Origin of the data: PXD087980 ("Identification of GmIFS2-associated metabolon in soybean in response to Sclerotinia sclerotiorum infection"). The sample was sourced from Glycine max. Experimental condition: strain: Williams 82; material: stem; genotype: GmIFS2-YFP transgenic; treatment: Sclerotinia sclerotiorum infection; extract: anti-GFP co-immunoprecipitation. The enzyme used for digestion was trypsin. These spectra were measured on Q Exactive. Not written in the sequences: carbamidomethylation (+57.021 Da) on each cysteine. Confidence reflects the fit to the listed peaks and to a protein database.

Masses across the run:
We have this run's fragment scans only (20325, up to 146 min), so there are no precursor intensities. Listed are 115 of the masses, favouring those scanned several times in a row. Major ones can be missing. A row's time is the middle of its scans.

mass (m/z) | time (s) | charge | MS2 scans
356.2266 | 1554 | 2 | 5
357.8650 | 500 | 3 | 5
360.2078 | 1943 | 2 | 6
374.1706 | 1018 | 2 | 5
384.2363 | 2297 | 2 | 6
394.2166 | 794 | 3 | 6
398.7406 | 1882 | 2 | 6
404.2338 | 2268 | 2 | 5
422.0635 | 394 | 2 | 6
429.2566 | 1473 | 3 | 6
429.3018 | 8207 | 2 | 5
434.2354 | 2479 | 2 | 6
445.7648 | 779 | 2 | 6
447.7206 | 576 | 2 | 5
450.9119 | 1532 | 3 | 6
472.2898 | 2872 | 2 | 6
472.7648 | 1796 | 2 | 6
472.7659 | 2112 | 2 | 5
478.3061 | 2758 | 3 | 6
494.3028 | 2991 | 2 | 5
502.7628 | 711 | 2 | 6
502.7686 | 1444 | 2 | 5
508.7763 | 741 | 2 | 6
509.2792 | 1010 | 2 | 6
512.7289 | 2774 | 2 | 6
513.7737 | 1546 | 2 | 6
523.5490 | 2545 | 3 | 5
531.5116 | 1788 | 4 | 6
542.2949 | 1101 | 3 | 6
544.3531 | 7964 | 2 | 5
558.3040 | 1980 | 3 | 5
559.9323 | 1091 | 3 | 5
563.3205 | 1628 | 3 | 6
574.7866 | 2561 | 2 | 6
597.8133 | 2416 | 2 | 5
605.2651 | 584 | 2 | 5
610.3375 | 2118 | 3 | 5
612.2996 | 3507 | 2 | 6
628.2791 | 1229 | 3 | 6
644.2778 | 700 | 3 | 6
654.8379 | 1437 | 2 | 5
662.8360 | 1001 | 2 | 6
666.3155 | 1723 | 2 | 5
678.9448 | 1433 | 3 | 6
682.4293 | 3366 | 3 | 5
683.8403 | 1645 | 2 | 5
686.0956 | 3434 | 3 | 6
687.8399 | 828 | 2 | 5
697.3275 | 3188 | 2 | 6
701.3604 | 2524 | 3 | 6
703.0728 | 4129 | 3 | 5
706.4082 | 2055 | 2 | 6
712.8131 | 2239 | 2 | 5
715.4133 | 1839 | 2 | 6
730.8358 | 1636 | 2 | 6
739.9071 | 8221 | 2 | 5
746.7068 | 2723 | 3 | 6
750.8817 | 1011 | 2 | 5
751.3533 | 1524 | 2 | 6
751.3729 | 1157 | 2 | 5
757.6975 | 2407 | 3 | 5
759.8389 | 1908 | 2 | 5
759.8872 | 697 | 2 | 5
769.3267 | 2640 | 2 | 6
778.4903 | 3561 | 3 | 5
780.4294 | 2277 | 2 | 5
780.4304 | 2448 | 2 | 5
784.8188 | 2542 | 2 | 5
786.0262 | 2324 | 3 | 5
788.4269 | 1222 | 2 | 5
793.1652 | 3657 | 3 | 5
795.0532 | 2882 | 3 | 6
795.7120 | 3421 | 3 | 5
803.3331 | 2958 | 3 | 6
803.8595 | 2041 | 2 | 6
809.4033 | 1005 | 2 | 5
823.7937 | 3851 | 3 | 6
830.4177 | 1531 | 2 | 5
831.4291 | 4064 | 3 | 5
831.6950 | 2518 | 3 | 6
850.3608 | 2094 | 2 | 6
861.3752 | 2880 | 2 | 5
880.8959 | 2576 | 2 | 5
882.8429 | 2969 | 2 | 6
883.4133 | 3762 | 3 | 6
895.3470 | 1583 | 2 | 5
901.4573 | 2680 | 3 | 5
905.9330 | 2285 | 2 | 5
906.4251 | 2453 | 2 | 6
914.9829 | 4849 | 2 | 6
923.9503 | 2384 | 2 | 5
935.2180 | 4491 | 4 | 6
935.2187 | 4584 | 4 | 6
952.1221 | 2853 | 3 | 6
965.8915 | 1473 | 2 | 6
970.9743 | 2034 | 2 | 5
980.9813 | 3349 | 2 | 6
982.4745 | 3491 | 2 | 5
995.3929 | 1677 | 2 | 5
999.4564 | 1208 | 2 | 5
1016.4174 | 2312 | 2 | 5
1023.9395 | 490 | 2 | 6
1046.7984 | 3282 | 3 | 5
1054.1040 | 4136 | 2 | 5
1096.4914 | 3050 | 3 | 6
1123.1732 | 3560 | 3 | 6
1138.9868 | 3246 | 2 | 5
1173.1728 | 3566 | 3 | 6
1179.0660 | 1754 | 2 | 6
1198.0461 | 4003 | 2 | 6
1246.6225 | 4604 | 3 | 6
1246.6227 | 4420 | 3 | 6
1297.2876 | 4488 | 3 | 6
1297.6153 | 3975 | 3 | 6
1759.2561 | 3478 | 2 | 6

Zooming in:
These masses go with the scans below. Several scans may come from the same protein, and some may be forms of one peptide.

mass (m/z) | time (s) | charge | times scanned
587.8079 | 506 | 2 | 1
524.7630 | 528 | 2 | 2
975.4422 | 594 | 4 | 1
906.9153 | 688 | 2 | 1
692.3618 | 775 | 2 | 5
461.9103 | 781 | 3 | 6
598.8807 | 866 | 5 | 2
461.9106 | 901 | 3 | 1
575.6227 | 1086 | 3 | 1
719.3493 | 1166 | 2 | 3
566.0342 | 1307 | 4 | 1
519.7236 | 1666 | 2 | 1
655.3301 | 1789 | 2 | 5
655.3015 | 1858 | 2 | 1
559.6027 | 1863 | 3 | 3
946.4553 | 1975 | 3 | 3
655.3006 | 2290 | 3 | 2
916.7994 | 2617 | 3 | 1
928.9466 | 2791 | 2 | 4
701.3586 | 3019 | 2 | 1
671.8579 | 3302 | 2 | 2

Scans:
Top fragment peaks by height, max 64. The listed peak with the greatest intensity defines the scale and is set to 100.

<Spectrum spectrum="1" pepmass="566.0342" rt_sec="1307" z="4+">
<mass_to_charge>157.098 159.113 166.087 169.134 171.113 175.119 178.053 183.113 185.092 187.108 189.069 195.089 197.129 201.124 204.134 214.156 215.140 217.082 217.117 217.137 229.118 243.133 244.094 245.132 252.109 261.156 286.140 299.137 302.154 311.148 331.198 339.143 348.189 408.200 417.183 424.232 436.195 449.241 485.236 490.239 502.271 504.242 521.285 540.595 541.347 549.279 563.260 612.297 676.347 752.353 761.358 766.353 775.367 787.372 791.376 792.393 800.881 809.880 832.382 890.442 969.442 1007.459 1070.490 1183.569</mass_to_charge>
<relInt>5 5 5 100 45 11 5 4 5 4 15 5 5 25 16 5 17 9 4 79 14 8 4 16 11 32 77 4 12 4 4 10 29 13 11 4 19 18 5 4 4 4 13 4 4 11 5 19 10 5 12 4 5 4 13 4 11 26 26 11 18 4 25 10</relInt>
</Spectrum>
Interpreted peaks: 204.13 [y2]; 261.16 [y3]; 348.19 [y4]; 449.24 [y5]; 612.30 [y6]; 775.37 [y7]; 832.38 [y8]; 969.44 [y9]; 1070.49 [y10]; 1183.57 [y11]; 761.36 [y15^2]; 809.88 [y16^2]; 245.13 [b2]; 302.15 [b3]; 187.11 [y2-17]; 166.09 [y4-17^2]; 752.35 [y15-18^2]; 800.88 [y16-18^2]; 217.14 [a2]; 252.11 [internal-GGH]; 286.14 [internal-GLD]; 299.14 [internal-PSGG]; 339.14 [internal-SGGH]; 417.18 [internal-MGLD]; 436.20 [internal-PSGGH]; 549.28 [internal-PSGGHL]
Peptide: IMGLDLPSGGHLTHGYYTSGGK
How sure: 99%

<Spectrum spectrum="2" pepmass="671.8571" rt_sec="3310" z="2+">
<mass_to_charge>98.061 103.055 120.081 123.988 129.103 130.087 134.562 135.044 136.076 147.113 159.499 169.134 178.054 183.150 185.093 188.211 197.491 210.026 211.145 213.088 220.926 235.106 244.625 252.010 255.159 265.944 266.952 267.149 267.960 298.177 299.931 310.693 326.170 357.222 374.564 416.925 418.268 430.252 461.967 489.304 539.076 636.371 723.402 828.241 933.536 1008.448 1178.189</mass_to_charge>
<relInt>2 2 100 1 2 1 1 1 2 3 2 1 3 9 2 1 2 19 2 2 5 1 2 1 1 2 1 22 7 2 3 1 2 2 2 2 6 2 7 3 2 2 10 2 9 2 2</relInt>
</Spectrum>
Interpreted peaks: 147.11 [y1]; 418.27 [y4]; 489.30 [y5]; 636.37 [y6]; 723.40 [y7]; 933.54 [y9]; 129.10 [y1-18]; 130.09 [y1-17]; 267.15 [a2]; 183.15 [internal-PL-28]; 185.09 [internal-DP-28]; 211.15 [internal-PL]; 213.09 [internal-DP]; 235.11 [internal-SF]; 298.18 [internal-PLS]; 326.17 [internal-DPL]; 120.08 [imm F]
Peptide: FFDPLSFAGTIK
How sure: 99%

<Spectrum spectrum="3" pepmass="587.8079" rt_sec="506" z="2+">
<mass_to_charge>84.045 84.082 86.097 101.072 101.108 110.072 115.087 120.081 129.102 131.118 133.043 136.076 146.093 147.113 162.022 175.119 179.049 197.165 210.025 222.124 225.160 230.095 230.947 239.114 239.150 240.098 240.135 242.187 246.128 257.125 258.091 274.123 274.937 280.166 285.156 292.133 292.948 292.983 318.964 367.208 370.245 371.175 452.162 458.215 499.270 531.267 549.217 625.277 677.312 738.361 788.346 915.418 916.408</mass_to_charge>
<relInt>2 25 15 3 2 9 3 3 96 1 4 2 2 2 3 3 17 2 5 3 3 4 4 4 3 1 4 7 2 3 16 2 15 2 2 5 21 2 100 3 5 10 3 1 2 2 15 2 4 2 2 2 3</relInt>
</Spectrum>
Interpreted peaks: 179.05 [y1]; 292.13 [y2]; 452.16 [y3]; 549.22 [y4]; 677.31 [y5]; 531.27 [y8^2]; 242.19 [b2]; 370.25 [b3]; 274.12 [y2-18]; 788.35 [y6-17]; 916.41 [y7-17]; 225.16 [b2-17]; 84.05 [imm Q-17]; 84.08 [imm K-17]; 86.10 [imm L/I]; 101.07 [imm Q]; 101.11 [imm K]; 133.04 [imm C(cam)]
Peptide: LKQQKPCLC
How sure: 99%

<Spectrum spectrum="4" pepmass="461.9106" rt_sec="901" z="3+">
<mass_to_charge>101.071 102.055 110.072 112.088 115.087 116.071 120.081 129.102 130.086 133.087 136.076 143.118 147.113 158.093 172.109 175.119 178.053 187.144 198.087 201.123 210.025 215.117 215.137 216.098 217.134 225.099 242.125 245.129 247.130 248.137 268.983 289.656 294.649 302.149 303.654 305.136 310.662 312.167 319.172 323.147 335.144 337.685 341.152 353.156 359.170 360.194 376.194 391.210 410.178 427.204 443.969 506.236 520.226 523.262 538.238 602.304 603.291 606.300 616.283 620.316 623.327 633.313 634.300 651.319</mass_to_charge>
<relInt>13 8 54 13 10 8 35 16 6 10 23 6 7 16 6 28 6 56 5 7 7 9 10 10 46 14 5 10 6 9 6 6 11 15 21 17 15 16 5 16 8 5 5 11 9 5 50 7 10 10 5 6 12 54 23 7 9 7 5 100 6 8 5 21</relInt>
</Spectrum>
Interpreted peaks: 175.12 [y1]; 319.17 [y3]; 376.19 [y4]; 523.26 [y5]; 620.32 [y6]; 310.66 [y6^2]; 323.15 [b3]; 410.18 [b4]; 538.24 [b5]; 651.32 [b6]; 215.12 [y2-17]; 302.15 [y3-17]; 359.17 [y4-17]; 506.24 [y5-17]; 602.30 [y6-18]; 603.29 [y6-17]; 305.14 [b3-18]; 520.23 [b5-18]; 633.31 [b6-18]; 634.30 [b6-17]; 158.09 [a2]; 623.33 [a6]; 198.09 [internal-SQ-18]; 216.10 [internal-SQ]; 217.13 [internal-PF-28]; 225.10 [internal-HS]; 245.13 [internal-PF]; 335.14 [internal-QHS-18]; 353.16 [internal-QHS]; 101.07 [imm Q]; 110.07 [imm H]; 112.09 [imm R-17]; 120.08 [imm F]
Peptide: GQHSQLLPFGSGR
How sure: 75%

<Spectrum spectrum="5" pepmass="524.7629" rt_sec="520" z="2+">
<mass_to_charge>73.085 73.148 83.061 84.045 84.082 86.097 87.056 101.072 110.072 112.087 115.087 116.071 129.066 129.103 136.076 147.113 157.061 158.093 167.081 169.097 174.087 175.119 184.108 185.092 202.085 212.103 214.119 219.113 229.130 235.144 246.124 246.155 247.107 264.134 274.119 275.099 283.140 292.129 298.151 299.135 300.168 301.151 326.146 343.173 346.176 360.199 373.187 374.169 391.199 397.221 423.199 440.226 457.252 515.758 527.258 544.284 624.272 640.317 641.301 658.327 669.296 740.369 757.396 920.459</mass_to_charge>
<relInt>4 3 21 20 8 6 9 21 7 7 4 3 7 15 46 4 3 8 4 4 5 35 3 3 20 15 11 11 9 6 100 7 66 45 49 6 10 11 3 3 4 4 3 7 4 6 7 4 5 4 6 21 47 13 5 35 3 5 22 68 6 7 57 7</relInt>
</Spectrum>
Interpreted peaks: 175.12 [y1]; 246.16 [y2]; 360.20 [y3]; 457.25 [y4]; 229.13 [y4^2]; 544.28 [y5]; 658.33 [y6]; 757.40 [y7]; 920.46 [y8]; 292.13 [b2]; 391.20 [b3]; 158.09 [y1-17]; 343.17 [y3-17]; 440.23 [y4-17]; 527.26 [y5-17]; 640.32 [y6-18]; 641.30 [y6-17]; 740.37 [y7-17]; 274.12 [b2-18]; 373.19 [b3-18]; 374.17 [b3-17]; 101.07 [a1]; 264.13 [a2]; 515.76 [parent-18^2]; 167.08 [internal-SP-18]; 184.11 [internal-PN-28]; 185.09 [internal-SP]; 212.10 [internal-PN]; 214.12 [internal-VN]; 283.14 [internal-PNA]; 299.14 [internal-NSP]; 301.15 [internal-VNS]; 84.05 [imm Q-17]; 87.06 [imm N]; 112.09 [imm R-17]; 136.08 [imm Y]
Peptide: QYVNSPNAR
How sure: 99%

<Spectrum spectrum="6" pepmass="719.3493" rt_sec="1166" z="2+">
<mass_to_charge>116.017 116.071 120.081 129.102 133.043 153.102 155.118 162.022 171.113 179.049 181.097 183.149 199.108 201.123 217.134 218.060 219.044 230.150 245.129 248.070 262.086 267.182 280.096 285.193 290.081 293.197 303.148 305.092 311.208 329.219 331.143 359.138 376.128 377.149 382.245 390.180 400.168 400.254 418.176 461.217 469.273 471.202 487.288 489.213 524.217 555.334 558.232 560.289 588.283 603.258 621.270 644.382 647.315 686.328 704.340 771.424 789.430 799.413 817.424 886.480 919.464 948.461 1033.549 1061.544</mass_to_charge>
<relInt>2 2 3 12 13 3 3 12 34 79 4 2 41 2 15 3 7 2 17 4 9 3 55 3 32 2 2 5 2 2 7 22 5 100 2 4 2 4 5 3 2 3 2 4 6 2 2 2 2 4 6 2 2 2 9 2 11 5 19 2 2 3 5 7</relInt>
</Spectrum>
Interpreted peaks: 179.05 [y1]; 280.10 [y2]; 377.15 [y3]; 524.22 [y4]; 621.27 [y5]; 230.15 [b2]; 329.22 [b3]; 400.25 [b4]; 487.29 [b5]; 647.32 [b6]; 704.34 [b7]; 817.42 [b8]; 1061.54 [b10]; 262.09 [y2-18]; 359.14 [y3-18]; 603.26 [y5-18]; 311.21 [b3-18]; 382.25 [b4-18]; 469.27 [b5-18]; 686.33 [b7-18]; 799.41 [b8-18]; 789.43 [a8]; 1033.55 [a10]; 171.11 [internal-VA]; 181.10 [internal-PT-18]; 199.11 [internal-PT]; 201.12 [internal-TV]; 217.13 [internal-PF-28]; 218.06 [internal-CG]; 245.13 [internal-PF]; 248.07 [internal-SC]; 305.09 [internal-SCG]; 331.14 [internal-CGI]; 376.13 [internal-ASCG]; 418.18 [internal-VASC]; 120.08 [imm F]; 133.04 [imm C(cam)]
Peptide: KTVASCGIPFPTC
How sure: 99%

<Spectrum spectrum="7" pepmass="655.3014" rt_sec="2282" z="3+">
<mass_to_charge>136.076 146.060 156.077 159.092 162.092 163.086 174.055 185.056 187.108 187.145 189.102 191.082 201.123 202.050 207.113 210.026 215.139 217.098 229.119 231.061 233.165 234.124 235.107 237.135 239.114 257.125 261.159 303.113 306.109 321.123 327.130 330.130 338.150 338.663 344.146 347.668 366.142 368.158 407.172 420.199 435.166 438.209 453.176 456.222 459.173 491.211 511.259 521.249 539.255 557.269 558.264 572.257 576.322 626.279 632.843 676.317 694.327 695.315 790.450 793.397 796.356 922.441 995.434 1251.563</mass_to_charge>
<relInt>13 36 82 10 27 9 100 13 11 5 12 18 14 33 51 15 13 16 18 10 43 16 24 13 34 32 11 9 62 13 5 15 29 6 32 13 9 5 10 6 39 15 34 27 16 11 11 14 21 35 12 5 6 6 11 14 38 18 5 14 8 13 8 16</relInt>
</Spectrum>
Interpreted peaks: -
Peptide: unknown

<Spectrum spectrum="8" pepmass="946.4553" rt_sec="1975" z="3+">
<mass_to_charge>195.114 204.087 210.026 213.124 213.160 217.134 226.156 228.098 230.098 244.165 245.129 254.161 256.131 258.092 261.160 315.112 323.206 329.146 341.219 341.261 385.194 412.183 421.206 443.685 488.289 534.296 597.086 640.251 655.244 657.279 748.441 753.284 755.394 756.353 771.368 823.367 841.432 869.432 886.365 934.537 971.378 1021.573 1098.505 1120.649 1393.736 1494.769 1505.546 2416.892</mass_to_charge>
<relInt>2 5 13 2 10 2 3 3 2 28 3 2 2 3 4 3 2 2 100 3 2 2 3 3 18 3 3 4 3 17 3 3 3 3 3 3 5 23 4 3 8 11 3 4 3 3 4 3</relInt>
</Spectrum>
Interpreted peaks: 244.17 [y2]; 341.22 [y3]; 488.29 [y4]; 748.44 [y6]; 934.54 [y8]; 1021.57 [y9]; 1120.65 [y10]; 1393.74 [y13]; 1494.77 [y14]; 213.16 [b2]; 755.39 [b6]; 869.43 [b7]; 226.16 [y2-18]; 323.21 [y3-18]; 841.43 [a7]; 195.11 [internal-PP]; 217.13 [internal-FP-28]; 230.10 [internal-PC-28]; 245.13 [internal-FP]; 254.16 [internal-PR]; 258.09 [internal-PC]; 261.16 [internal-FI]; 315.11 [internal-PCG]; 421.21 [internal-SSVF]; 657.28 [internal-PRECN]
Peptide: IVPRECNPCGCTGSEVSSVFIFPPK
How sure: 99%

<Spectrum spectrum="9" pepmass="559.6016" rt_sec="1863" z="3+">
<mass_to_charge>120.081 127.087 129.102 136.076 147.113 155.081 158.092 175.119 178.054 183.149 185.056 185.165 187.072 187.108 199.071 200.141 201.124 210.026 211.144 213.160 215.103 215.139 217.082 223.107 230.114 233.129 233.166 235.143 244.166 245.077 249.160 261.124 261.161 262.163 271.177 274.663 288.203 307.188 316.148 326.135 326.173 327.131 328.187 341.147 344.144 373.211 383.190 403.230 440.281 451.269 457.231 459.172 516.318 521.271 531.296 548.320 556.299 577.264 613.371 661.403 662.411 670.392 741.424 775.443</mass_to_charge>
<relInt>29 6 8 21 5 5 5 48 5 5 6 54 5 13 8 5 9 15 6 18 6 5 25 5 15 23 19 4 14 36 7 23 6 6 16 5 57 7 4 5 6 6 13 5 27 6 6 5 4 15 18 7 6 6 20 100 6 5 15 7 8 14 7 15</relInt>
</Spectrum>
Interpreted peaks: -
Peptide: unidentified

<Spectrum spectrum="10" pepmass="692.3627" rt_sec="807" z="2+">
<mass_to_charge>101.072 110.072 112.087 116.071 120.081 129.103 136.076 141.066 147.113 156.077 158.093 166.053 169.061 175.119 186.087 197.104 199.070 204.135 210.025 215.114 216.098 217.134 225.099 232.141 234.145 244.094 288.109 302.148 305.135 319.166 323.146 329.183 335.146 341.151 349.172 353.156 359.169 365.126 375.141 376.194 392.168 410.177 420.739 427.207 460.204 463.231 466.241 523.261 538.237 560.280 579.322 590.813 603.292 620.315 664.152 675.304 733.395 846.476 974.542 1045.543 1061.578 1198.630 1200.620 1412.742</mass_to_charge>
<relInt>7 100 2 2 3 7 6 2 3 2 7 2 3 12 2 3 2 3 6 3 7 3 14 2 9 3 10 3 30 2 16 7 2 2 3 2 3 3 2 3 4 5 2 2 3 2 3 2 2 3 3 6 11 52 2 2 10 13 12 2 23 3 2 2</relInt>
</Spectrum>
Interpreted peaks: 175.12 [y1]; 232.14 [y2]; 376.19 [y4]; 523.26 [y5]; 620.32 [y6]; 733.40 [y7]; 846.48 [y8]; 974.54 [y9]; 1061.58 [y10]; 1198.63 [y11]; 186.09 [b2]; 323.15 [b3]; 410.18 [b4]; 538.24 [b5]; 215.11 [y2-17]; 302.15 [y3-17]; 359.17 [y4-17]; 603.29 [y6-17]; 590.81 [y11-18^2]; 169.06 [b2-17]; 305.14 [b3-18]; 392.17 [b4-18]; 158.09 [a2]; 197.10 [internal-HS-28]; 216.10 [internal-SQ]; 225.10 [internal-HS]; 329.18 [internal-SQL]; 335.15 [internal-QHS-18]; 353.16 [internal-QHS]; 466.24 [internal-HSQL]; 101.07 [imm Q]; 110.07 [imm H]; 112.09 [imm R-17]; 120.08 [imm F]
Peptide: GQHSQLLPFGSGR
How sure: 75%

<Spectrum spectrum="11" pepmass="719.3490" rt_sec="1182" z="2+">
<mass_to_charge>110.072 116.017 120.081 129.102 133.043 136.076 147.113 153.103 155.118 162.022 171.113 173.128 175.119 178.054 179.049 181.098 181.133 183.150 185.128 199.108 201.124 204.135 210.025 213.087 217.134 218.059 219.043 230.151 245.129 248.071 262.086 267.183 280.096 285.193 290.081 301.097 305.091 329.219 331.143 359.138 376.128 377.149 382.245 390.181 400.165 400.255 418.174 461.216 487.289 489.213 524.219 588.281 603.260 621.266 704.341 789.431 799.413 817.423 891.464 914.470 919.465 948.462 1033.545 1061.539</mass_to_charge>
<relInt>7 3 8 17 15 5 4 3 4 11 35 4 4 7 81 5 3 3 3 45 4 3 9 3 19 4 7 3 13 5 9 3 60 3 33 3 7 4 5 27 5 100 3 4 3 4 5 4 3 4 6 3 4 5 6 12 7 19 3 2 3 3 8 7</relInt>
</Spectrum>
Same precursor as scan 6 and at about the same time. Shared peaks include scan 6's b7, b8, b10, y1, y2, y3, y4 and y5.
Interpreted peaks: 179.05 [y1]; 280.10 [y2]; 377.15 [y3]; 524.22 [y4]; 621.27 [y5]; 230.15 [b2]; 329.22 [b3]; 400.26 [b4]; 487.29 [b5]; 704.34 [b7]; 817.42 [b8]; 914.47 [b9]; 1061.54 [b10]; 262.09 [y2-18]; 359.14 [y3-18]; 603.26 [y5-18]; 382.25 [b4-18]; 799.41 [b8-18]; 789.43 [a8]; 1033.55 [a10]; 171.11 [internal-VA]; 173.13 [internal-TV-28]; 181.10 [internal-PT-18]; 199.11 [internal-PT]; 201.12 [internal-TV]; 217.13 [internal-PF-28]; 218.06 [internal-CG]; 245.13 [internal-PF]; 248.07 [internal-SC]; 305.09 [internal-SCG]; 331.14 [internal-CGI]; 376.13 [internal-ASCG]; 418.17 [internal-VASC]; 120.08 [imm F]; 133.04 [imm C(cam)]
Peptide: KTVASCGIPFPTC
How sure: 99%

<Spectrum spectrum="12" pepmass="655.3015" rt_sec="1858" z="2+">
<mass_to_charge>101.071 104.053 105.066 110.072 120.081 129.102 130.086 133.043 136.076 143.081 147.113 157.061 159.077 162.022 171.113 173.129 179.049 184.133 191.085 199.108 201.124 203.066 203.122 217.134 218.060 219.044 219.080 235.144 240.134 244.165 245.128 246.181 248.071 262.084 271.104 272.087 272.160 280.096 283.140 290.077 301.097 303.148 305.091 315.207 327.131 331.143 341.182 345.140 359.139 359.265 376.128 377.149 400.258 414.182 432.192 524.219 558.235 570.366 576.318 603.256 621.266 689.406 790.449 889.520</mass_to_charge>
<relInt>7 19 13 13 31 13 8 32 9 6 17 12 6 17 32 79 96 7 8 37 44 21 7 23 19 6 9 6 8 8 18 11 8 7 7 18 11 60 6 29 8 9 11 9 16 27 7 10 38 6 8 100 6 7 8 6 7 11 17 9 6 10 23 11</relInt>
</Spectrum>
Relative to scan 11, the neutral mass is about 128.10 Da lighter. Shared peaks include scan 11's y1, y2, y3, y4 and y5. Moved by the same mass: scan 11's b3 to 201.12 (b2 here), b4 to 272.16 (b3 here).
Interpreted peaks: 179.05 [y1]; 280.10 [y2]; 377.15 [y3]; 524.22 [y4]; 621.27 [y5]; 201.12 [b2]; 272.16 [b3]; 262.08 [y2-18]; 359.14 [y3-18]; 603.26 [y5-18]; 341.18 [b4-18]; 558.24 [b6-18]; 173.13 [a2]; 244.17 [a3]; 159.08 [internal-AS]; 171.11 [internal-VA]; 199.11 [internal-PT]; 217.13 [internal-PF-28]; 218.06 [internal-CG]; 245.13 [internal-PF]; 248.07 [internal-SC]; 305.09 [internal-SCG]; 331.14 [internal-CGI]; 376.13 [internal-ASCG]; 120.08 [imm F]; 133.04 [imm C(cam)]
Peptide: TVASCGIPFPTC
How sure: 99%

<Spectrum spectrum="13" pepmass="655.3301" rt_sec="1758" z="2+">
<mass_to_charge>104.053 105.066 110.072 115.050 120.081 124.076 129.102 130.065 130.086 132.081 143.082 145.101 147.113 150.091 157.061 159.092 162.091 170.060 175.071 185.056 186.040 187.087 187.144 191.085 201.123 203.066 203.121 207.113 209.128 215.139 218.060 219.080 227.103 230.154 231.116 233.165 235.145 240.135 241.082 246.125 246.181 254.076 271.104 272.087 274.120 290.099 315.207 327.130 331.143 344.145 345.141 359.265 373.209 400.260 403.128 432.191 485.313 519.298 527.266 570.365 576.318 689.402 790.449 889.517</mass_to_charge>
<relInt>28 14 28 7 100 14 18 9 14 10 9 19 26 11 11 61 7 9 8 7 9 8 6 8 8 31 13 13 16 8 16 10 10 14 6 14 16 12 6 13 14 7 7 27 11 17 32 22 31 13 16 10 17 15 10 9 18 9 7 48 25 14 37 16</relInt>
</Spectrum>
Interpreted peaks: 147.11 [y1]; 246.18 [y2]; 359.27 [y3]; 519.30 [y4]; 576.32 [y5]; 689.40 [y6]; 790.45 [y7]; 889.52 [y8]; 203.07 [b2]; 290.10 [b3]; 129.10 [y1-18]; 130.09 [y1-17]; 185.06 [b2-18]; 186.04 [b2-17]; 272.09 [b3-18]; 403.13 [b4-18]; 175.07 [a2]; 331.14 [internal-LGC]; 432.19 [internal-TLGC]; 104.05 [imm M]
Peptide: SN[+0.9840]SMVTLGCLVK
How sure: 95%

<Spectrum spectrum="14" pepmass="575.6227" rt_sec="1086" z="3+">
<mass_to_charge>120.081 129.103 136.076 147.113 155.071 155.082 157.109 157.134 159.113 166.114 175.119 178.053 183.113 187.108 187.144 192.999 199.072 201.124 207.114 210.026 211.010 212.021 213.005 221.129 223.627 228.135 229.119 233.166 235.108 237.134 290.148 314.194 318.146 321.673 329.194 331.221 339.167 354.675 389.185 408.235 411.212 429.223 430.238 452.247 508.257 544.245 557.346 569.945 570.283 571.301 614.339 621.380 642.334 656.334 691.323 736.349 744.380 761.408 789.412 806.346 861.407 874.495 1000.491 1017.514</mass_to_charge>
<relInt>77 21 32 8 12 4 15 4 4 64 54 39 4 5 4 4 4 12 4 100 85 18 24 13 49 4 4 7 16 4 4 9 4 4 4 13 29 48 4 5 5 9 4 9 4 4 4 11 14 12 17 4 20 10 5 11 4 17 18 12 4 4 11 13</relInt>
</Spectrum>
Interpreted peaks: 175.12 [y1]; 331.22 [y2]; 166.11 [y2^2]; 223.63 [y3^2]; 354.68 [y5^2]; 736.35 [y12^2]; 408.24 [b4]; 571.30 [b5]; 642.33 [b6]; 321.67 [b6^2]; 789.41 [b7]; 1017.51 [b9]; 157.11 [y1-18]; 314.19 [y2-17]; 429.22 [y3-17]; 544.25 [y4-17]; 691.32 [y5-17]; 806.35 [y6-17]; 237.13 [b2-17]; 1000.49 [b9-17]; 614.34 [a6]; 761.41 [a7]; 569.95 [parent-17^3]; 155.08 [internal-PG]; 201.12 [internal-ID-28]; 207.11 [internal-YA-28]; 229.12 [internal-ID]; 235.11 [internal-YA]; 318.15 [internal-PGY]; 389.19 [internal-PGYA]; 120.08 [imm F]; 136.08 [imm Y]; 570.28 [parent-17^3 M+1]
Peptide: RPPGYAFIDFDDRR
How sure: 99%

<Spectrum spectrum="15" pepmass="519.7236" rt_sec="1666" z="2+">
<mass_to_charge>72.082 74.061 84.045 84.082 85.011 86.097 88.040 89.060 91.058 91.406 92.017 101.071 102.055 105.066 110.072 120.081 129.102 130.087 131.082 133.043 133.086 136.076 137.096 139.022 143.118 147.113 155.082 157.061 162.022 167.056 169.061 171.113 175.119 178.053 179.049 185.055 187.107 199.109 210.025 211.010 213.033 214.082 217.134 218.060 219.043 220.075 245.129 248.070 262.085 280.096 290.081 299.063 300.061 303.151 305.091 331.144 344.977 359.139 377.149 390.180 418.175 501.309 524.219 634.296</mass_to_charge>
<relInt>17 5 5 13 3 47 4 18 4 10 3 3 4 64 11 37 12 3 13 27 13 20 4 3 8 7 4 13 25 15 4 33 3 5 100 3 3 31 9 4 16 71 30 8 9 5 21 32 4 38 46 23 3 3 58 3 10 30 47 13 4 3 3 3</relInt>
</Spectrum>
Compared with scan 12, this peptide measures about 271.16 Da lighter. Recurring here: scan 12's y1, y2, y3 and y4.
Interpreted peaks: 179.05 [y1]; 280.10 [y2]; 377.15 [y3]; 524.22 [y4]; 248.07 [b2]; 305.09 [b3]; 418.18 [b4]; 262.09 [y2-18]; 359.14 [y3-18]; 220.08 [a2]; 390.18 [a4]; 331.14 [internal-CGI]; 74.06 [imm T]; 86.10 [imm L/I]; 120.08 [imm F]; 133.04 [imm C(cam)]
Peptide: SCGIPFPTC
How sure: 99%

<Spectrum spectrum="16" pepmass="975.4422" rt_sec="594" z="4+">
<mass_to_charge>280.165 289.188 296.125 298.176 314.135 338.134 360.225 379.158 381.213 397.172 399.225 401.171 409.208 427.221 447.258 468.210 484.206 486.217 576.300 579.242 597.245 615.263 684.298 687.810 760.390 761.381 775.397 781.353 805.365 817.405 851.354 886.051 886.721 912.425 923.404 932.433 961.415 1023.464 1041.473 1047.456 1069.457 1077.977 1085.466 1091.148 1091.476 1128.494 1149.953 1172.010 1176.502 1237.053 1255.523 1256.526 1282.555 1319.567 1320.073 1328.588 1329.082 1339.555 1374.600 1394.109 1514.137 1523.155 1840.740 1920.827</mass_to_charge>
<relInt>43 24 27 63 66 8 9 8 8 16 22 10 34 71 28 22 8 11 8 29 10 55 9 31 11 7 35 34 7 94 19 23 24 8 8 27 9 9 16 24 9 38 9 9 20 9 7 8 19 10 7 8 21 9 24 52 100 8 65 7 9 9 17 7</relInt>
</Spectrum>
Interpreted peaks: 289.19 [y3]; 360.23 [y4]; 447.26 [y5]; 576.30 [y6]; 760.39 [y8]; 817.41 [y9]; 409.21 [y9^2]; 932.43 [y10]; 1047.46 [y11]; 1176.50 [y12]; 1374.60 [y14]; 687.81 [y14^2]; 1920.83 [y19]; 1077.98 [y21^2]; 1128.49 [y22^2]; 1172.01 [y23^2]; 1328.59 [y26^2]; 886.05 [y26^3]; 298.18 [b3]; 1069.46 [y21-17^2]; 1319.57 [y26-18^2]; 1320.07 [y26-17^2]; 1514.14 [y30-17^2]; 280.17 [b3-18]; 296.13 [internal-PES-18]; 314.14 [internal-PES]; 427.22 [internal-PVTE]; 486.22 [internal-PESTA]; 615.26 [internal-PESTAE]; 1329.08 [y26^2 M+1]
Peptide: TVPVTEPESTAEPSESTPHDESSKPTEDDGPSESAAAK picked at isotope +2
How sure: 90%

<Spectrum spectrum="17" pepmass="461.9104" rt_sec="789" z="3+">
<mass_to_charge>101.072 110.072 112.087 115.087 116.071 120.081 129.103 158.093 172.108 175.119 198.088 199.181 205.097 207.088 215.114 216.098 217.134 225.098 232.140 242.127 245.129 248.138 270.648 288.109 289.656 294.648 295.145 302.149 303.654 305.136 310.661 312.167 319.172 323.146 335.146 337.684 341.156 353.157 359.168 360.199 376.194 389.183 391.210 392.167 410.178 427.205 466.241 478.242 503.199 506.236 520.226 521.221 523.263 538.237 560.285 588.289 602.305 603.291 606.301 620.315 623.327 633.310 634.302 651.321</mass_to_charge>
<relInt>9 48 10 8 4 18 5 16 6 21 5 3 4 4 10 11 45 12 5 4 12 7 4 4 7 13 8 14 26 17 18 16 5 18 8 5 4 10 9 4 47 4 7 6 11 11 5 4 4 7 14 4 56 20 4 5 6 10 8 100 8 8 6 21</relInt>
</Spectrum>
Interpreted peaks: 175.12 [y1]; 232.14 [y2]; 319.17 [y3]; 376.19 [y4]; 523.26 [y5]; 620.32 [y6]; 310.66 [y6^2]; 323.15 [b3]; 410.18 [b4]; 538.24 [b5]; 651.32 [b6]; 215.11 [y2-17]; 302.15 [y3-17]; 359.17 [y4-17]; 506.24 [y5-17]; 602.31 [y6-18]; 603.29 [y6-17]; 305.14 [b3-18]; 392.17 [b4-18]; 520.23 [b5-18]; 633.31 [b6-18]; 158.09 [a2]; 623.33 [a6]; 198.09 [internal-SQ-18]; 205.10 [internal-FG]; 207.09 [internal-HS-18]; 216.10 [internal-SQ]; 217.13 [internal-PF-28]; 225.10 [internal-HS]; 245.13 [internal-PF]; 335.15 [internal-QHS-18]; 353.16 [internal-QHS]; 389.18 [internal-PFGS]; 466.24 [internal-HSQL]; 101.07 [imm Q]; 110.07 [imm H]; 112.09 [imm R-17]; 120.08 [imm F]
Peptide: GQHSQLLPFGSGR
How sure: 75%

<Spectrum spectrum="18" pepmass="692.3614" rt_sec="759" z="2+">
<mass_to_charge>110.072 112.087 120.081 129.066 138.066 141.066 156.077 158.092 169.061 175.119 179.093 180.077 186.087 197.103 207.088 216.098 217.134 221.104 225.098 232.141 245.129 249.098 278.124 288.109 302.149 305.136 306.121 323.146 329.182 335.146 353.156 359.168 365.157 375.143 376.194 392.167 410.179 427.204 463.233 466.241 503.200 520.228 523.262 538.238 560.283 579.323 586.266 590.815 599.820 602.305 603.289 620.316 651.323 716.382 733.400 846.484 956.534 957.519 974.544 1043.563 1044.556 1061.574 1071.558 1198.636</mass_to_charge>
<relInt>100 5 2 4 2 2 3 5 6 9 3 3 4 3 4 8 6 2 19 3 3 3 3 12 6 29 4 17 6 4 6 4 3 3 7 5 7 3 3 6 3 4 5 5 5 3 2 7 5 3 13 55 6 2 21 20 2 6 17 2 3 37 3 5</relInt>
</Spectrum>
Interpreted peaks: 175.12 [y1]; 232.14 [y2]; 376.19 [y4]; 523.26 [y5]; 620.32 [y6]; 733.40 [y7]; 846.48 [y8]; 974.54 [y9]; 1061.57 [y10]; 1198.64 [y11]; 599.82 [y11^2]; 186.09 [b2]; 323.15 [b3]; 410.18 [b4]; 538.24 [b5]; 651.32 [b6]; 302.15 [y3-17]; 359.17 [y4-17]; 602.31 [y6-18]; 603.29 [y6-17]; 956.53 [y9-18]; 957.52 [y9-17]; 1043.56 [y10-18]; 1044.56 [y10-17]; 590.82 [y11-18^2]; 169.06 [b2-17]; 305.14 [b3-18]; 306.12 [b3-17]; 392.17 [b4-18]; 520.23 [b5-18]; 158.09 [a2]; 197.10 [internal-HS-28]; 207.09 [internal-HS-18]; 216.10 [internal-SQ]; 217.13 [internal-PF-28]; 225.10 [internal-HS]; 245.13 [internal-PF]; 329.18 [internal-SQL]; 335.15 [internal-QHS-18]; 353.16 [internal-QHS]; 466.24 [internal-HSQL]; 110.07 [imm H]; 112.09 [imm R-17]; 120.08 [imm F]
Peptide: GQHSQLLPFGSGR
How sure: 75%

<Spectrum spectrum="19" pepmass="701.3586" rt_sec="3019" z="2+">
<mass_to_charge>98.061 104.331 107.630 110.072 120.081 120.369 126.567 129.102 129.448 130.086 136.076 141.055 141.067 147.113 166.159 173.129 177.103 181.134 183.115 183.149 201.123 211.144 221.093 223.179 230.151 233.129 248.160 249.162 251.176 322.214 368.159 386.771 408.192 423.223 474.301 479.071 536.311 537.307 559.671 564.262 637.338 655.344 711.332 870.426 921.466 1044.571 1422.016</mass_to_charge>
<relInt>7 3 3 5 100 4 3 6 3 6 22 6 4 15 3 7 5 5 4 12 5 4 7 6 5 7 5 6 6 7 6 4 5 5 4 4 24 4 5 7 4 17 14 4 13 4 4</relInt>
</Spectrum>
Interpreted peaks: 147.11 [y1]; 248.16 [y2]; 564.26 [y6]; 711.33 [y7]; 921.47 [y9]; 221.09 [b2]; 368.16 [b3]; 129.10 [y1-18]; 130.09 [y1-17]; 230.15 [y2-18]; 183.15 [internal-LP-28]; 211.14 [internal-LP]; 120.08 [imm F]; 136.08 [imm Y]
Peptide: YGFLPLFGDGSTK
How sure: 99%

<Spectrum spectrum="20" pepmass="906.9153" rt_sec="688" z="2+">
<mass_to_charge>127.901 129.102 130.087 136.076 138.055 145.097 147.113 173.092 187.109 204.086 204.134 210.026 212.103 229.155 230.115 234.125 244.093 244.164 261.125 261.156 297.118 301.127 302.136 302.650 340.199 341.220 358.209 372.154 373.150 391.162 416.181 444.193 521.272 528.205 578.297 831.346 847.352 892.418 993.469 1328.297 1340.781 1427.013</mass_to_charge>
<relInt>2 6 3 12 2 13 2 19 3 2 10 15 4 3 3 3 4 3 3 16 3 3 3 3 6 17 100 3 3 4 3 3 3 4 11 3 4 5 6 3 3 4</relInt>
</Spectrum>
Interpreted peaks: 147.11 [y1]; 204.13 [y2]; 261.16 [y3]; 358.21 [y4]; 521.27 [y5]; 578.30 [y6]; 892.42 [y9]; 993.47 [y10]; 173.09 [b2]; 302.14 [b3]; 416.18 [b4]; 129.10 [y1-18]; 130.09 [y1-17]; 187.11 [y2-17]; 340.20 [y4-18]; 145.10 [a2]; 212.10 [internal-PGG]; 230.12 [internal-ATG]; 244.09 [internal-EN]; 261.13 [internal-YP]; 372.15 [internal-GEQG]; 373.15 [internal-ENF-18]; 391.16 [internal-ENF]; 136.08 [imm Y]
Peptide: TAENFANATGEQGYPGGK picked at isotope +1
How sure: 98%

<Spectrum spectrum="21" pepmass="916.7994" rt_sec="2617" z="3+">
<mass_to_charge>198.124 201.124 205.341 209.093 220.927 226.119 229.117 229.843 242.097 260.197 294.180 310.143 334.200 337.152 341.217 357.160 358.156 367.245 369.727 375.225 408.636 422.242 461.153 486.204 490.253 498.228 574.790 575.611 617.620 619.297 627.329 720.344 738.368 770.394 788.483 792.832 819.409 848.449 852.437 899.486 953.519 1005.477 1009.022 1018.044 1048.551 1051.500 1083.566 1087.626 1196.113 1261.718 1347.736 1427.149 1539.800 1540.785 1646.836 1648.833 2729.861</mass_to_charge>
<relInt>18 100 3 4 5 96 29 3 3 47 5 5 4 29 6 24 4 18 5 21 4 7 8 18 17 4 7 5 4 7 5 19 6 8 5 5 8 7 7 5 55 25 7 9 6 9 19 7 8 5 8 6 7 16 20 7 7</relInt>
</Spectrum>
Interpreted peaks: 260.20 [y2]; 375.23 [y3]; 490.25 [y4]; 619.30 [y5]; 720.34 [y6]; 819.41 [y7]; 1005.48 [y9]; 1539.80 [y14]; 770.39 [y14^2]; 848.45 [y15^2]; 953.52 [y17^2]; 1018.04 [y18^2]; 1083.57 [y19^2]; 1196.11 [y21^2]; 229.12 [b2]; 358.16 [b3]; 1009.02 [y18-18^2]; 201.12 [a2]; 198.12 [internal-PQ-28]; 226.12 [internal-PQ]; 294.18 [internal-PPV]; 341.22 [internal-VQI]; 357.16 [internal-PQM]; 367.25 [internal-PLR]; 422.24 [internal-PPVQ]; 461.15 [internal-TEDD]; 486.20 [internal-EPQM]
Peptide: DLEPQMEPLRPPVQIGEVTEDDLK
How sure: 99%

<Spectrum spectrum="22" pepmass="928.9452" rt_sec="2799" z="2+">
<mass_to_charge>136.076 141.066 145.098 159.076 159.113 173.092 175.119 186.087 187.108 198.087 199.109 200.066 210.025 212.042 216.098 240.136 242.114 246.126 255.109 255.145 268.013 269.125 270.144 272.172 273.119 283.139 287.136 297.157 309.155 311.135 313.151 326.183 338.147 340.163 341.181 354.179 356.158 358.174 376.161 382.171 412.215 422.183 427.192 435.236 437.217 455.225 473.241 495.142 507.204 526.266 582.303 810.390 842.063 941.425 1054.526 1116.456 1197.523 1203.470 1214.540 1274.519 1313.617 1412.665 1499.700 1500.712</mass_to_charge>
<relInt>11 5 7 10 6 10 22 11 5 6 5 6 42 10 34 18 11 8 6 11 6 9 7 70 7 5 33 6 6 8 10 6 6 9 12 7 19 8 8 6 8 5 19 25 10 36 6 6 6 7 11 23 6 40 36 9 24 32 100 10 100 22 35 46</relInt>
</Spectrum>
Interpreted peaks: 175.12 [y1]; 272.17 [y2]; 435.24 [y3]; 582.30 [y4]; 810.39 [y6]; 941.43 [y7]; 1054.53 [y8]; 1214.54 [y9]; 1313.62 [y10]; 1412.67 [y11]; 1499.70 [y12]; 173.09 [b2]; 287.14 [b4]; 358.17 [b5]; 255.15 [y2-17]; 1197.52 [y9-17]; 269.13 [b4-18]; 340.16 [b5-18]; 427.19 [b6-18]; 526.27 [b7-18]; 145.10 [a2]; 141.07 [internal-TG-18]; 159.08 [internal-TG]; 159.11 [internal-SV-28]; 186.09 [internal-GGA]; 187.11 [internal-SV]; 198.09 [internal-TGG-18]; 216.10 [internal-TGG]; 273.12 [internal-GGAS]; 376.16 [internal-NNF]; 507.20 [internal-MNNF]; 136.08 [imm Y]; 1500.71 [y12 M+1]
Peptide: ATGGASVVCLMNNFYPR
How sure: 99%

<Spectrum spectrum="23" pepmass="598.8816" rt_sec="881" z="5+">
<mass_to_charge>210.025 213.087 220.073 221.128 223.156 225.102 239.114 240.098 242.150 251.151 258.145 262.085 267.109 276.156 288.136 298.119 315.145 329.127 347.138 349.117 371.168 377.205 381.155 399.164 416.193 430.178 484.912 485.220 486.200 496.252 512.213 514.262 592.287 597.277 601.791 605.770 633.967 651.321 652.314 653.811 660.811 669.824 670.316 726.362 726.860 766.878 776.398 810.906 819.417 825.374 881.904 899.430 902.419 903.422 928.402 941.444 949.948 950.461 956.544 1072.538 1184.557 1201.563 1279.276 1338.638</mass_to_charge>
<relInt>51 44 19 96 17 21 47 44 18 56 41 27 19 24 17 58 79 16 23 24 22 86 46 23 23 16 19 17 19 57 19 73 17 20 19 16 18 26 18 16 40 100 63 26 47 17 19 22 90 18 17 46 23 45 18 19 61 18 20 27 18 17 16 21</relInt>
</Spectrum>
Interpreted peaks: 276.16 [y2]; 377.21 [y3]; 514.26 [y4]; 651.32 [y5]; 902.42 [y7]; 1072.54 [y9]; 1201.56 [y10]; 1338.64 [y11]; 669.82 [y11^2]; 726.36 [y12^2]; 819.42 [y14^2]; 899.43 [y15^2]; 949.95 [y16^2]; 258.15 [y2-18]; 496.25 [y4-18]; 1184.56 [y10-17]; 592.29 [y10-18^2]; 660.81 [y11-18^2]; 766.88 [y13-18^2]; 810.91 [y14-17^2]; 941.44 [y16-17^2]; 213.09 [b2-18]; 399.16 [b3-18]; 223.16 [internal-LH-28]; 239.11 [internal-HT]; 251.15 [internal-LH]; 262.09 [internal-TC]; 267.11 [internal-HE]; 288.14 [internal-TW]; 315.15 [internal-WQ]; 329.13 [internal-CSV-18]; 347.14 [internal-CSV]; 349.12 [internal-TCS]; 416.19 [internal-TWQ]
Peptide: ETWQQGNTFTCSVLHEGLHNHHTEK
How sure: 99%

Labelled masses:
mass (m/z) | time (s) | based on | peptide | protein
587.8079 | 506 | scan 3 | LKQQKPCLC | Bifunctional inhibitor/plant lipid transfer protein/seed storage helical domain-containing protein (C6SZ93)
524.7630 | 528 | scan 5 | QYVNSPNAR | Bifunctional inhibitor/plant lipid transfer protein/seed storage helical domain-containing protein (C6SZ93)
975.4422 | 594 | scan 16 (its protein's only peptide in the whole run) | TVPVTEPESTAEPSESTPHDESSKPTEDDGPSESAAAK picked at isotope +2 | Cytochrome b5 heme-binding domain-containing protein (I1L386) (rests on one peptide)
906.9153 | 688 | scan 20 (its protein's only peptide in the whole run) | TAENFANATGEQGYPGGK picked at isotope +1 | Chlorophyll a-b binding protein, chloroplastic (K7M9Q3) (rests on one peptide)
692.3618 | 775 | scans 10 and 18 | GQHSQLLPFGSGR (uncertain) | -
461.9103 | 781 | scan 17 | GQHSQLLPFGSGR (uncertain) | -
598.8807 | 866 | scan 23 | ETWQQGNTFTCSVLHEGLHNHHTEK | -
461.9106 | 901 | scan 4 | GQHSQLLPFGSGR (uncertain) | -
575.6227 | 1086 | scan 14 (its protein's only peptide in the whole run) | RPPGYAFIDFDDRR | Uncharacterized protein (I1M9U2) (rests on one peptide)
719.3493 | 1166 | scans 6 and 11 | KTVASCGIPFPTC | Bifunctional inhibitor/plant lipid transfer protein/seed storage helical domain-containing protein (C6SZ93)
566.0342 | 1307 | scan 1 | IMGLDLPSGGHLTHGYYTSGGK | Serine hydroxymethyltransferase (A0A0R0IUS1)
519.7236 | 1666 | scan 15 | SCGIPFPTC | Bifunctional inhibitor/plant lipid transfer protein/seed storage helical domain-containing protein (C6SZ93)
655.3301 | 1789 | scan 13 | SN[+0.9840]SMVTLGCLVK | -
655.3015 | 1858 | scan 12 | TVASCGIPFPTC | Bifunctional inhibitor/plant lipid transfer protein/seed storage helical domain-containing protein (C6SZ93)
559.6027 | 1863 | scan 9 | no label | -
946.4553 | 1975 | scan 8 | IVPRECNPCGCTGSEVSSVFIFPPK | -
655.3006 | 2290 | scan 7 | no label | -
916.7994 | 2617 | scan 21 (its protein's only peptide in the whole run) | DLEPQMEPLRPPVQIGEVTEDDLK | Cytochrome b5 heme-binding domain-containing protein (I1L386) (rests on one peptide)
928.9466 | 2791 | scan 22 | ATGGASVVCLMNNFYPR | -
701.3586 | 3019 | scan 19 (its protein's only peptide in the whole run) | YGFLPLFGDGSTK | NAD-dependent epimerase/dehydratase domain-containing protein (I1LYP7) (rests on one peptide)
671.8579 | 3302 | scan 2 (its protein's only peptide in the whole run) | FFDPLSFAGTIK | Chlorophyll a-b binding protein, chloroplastic (K7M9Q3) (rests on one peptide)

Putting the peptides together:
- Scans 2 and 20: 2 peptides of Chlorophyll a-b binding protein, chloroplastic (LOC100527463, K7M9Q3). These scans cover residues 183-212 of its 260 residues.
- Scans 3, 5, 6, 11, 12 and 15: 5 peptides of Bifunctional inhibitor/plant lipid transfer protein/seed storage helical domain-containing protein (LOC100306409, C6SZ93). These scans cover residues 56-64 and 74-95 of its 95 residues.
- Scans 16 and 21: 2 peptides of Cytochrome b5 heme-binding domain-containing protein (LOC100780914, I1L386). These scans cover residues 55-78 and 170-207 of its 220 residues.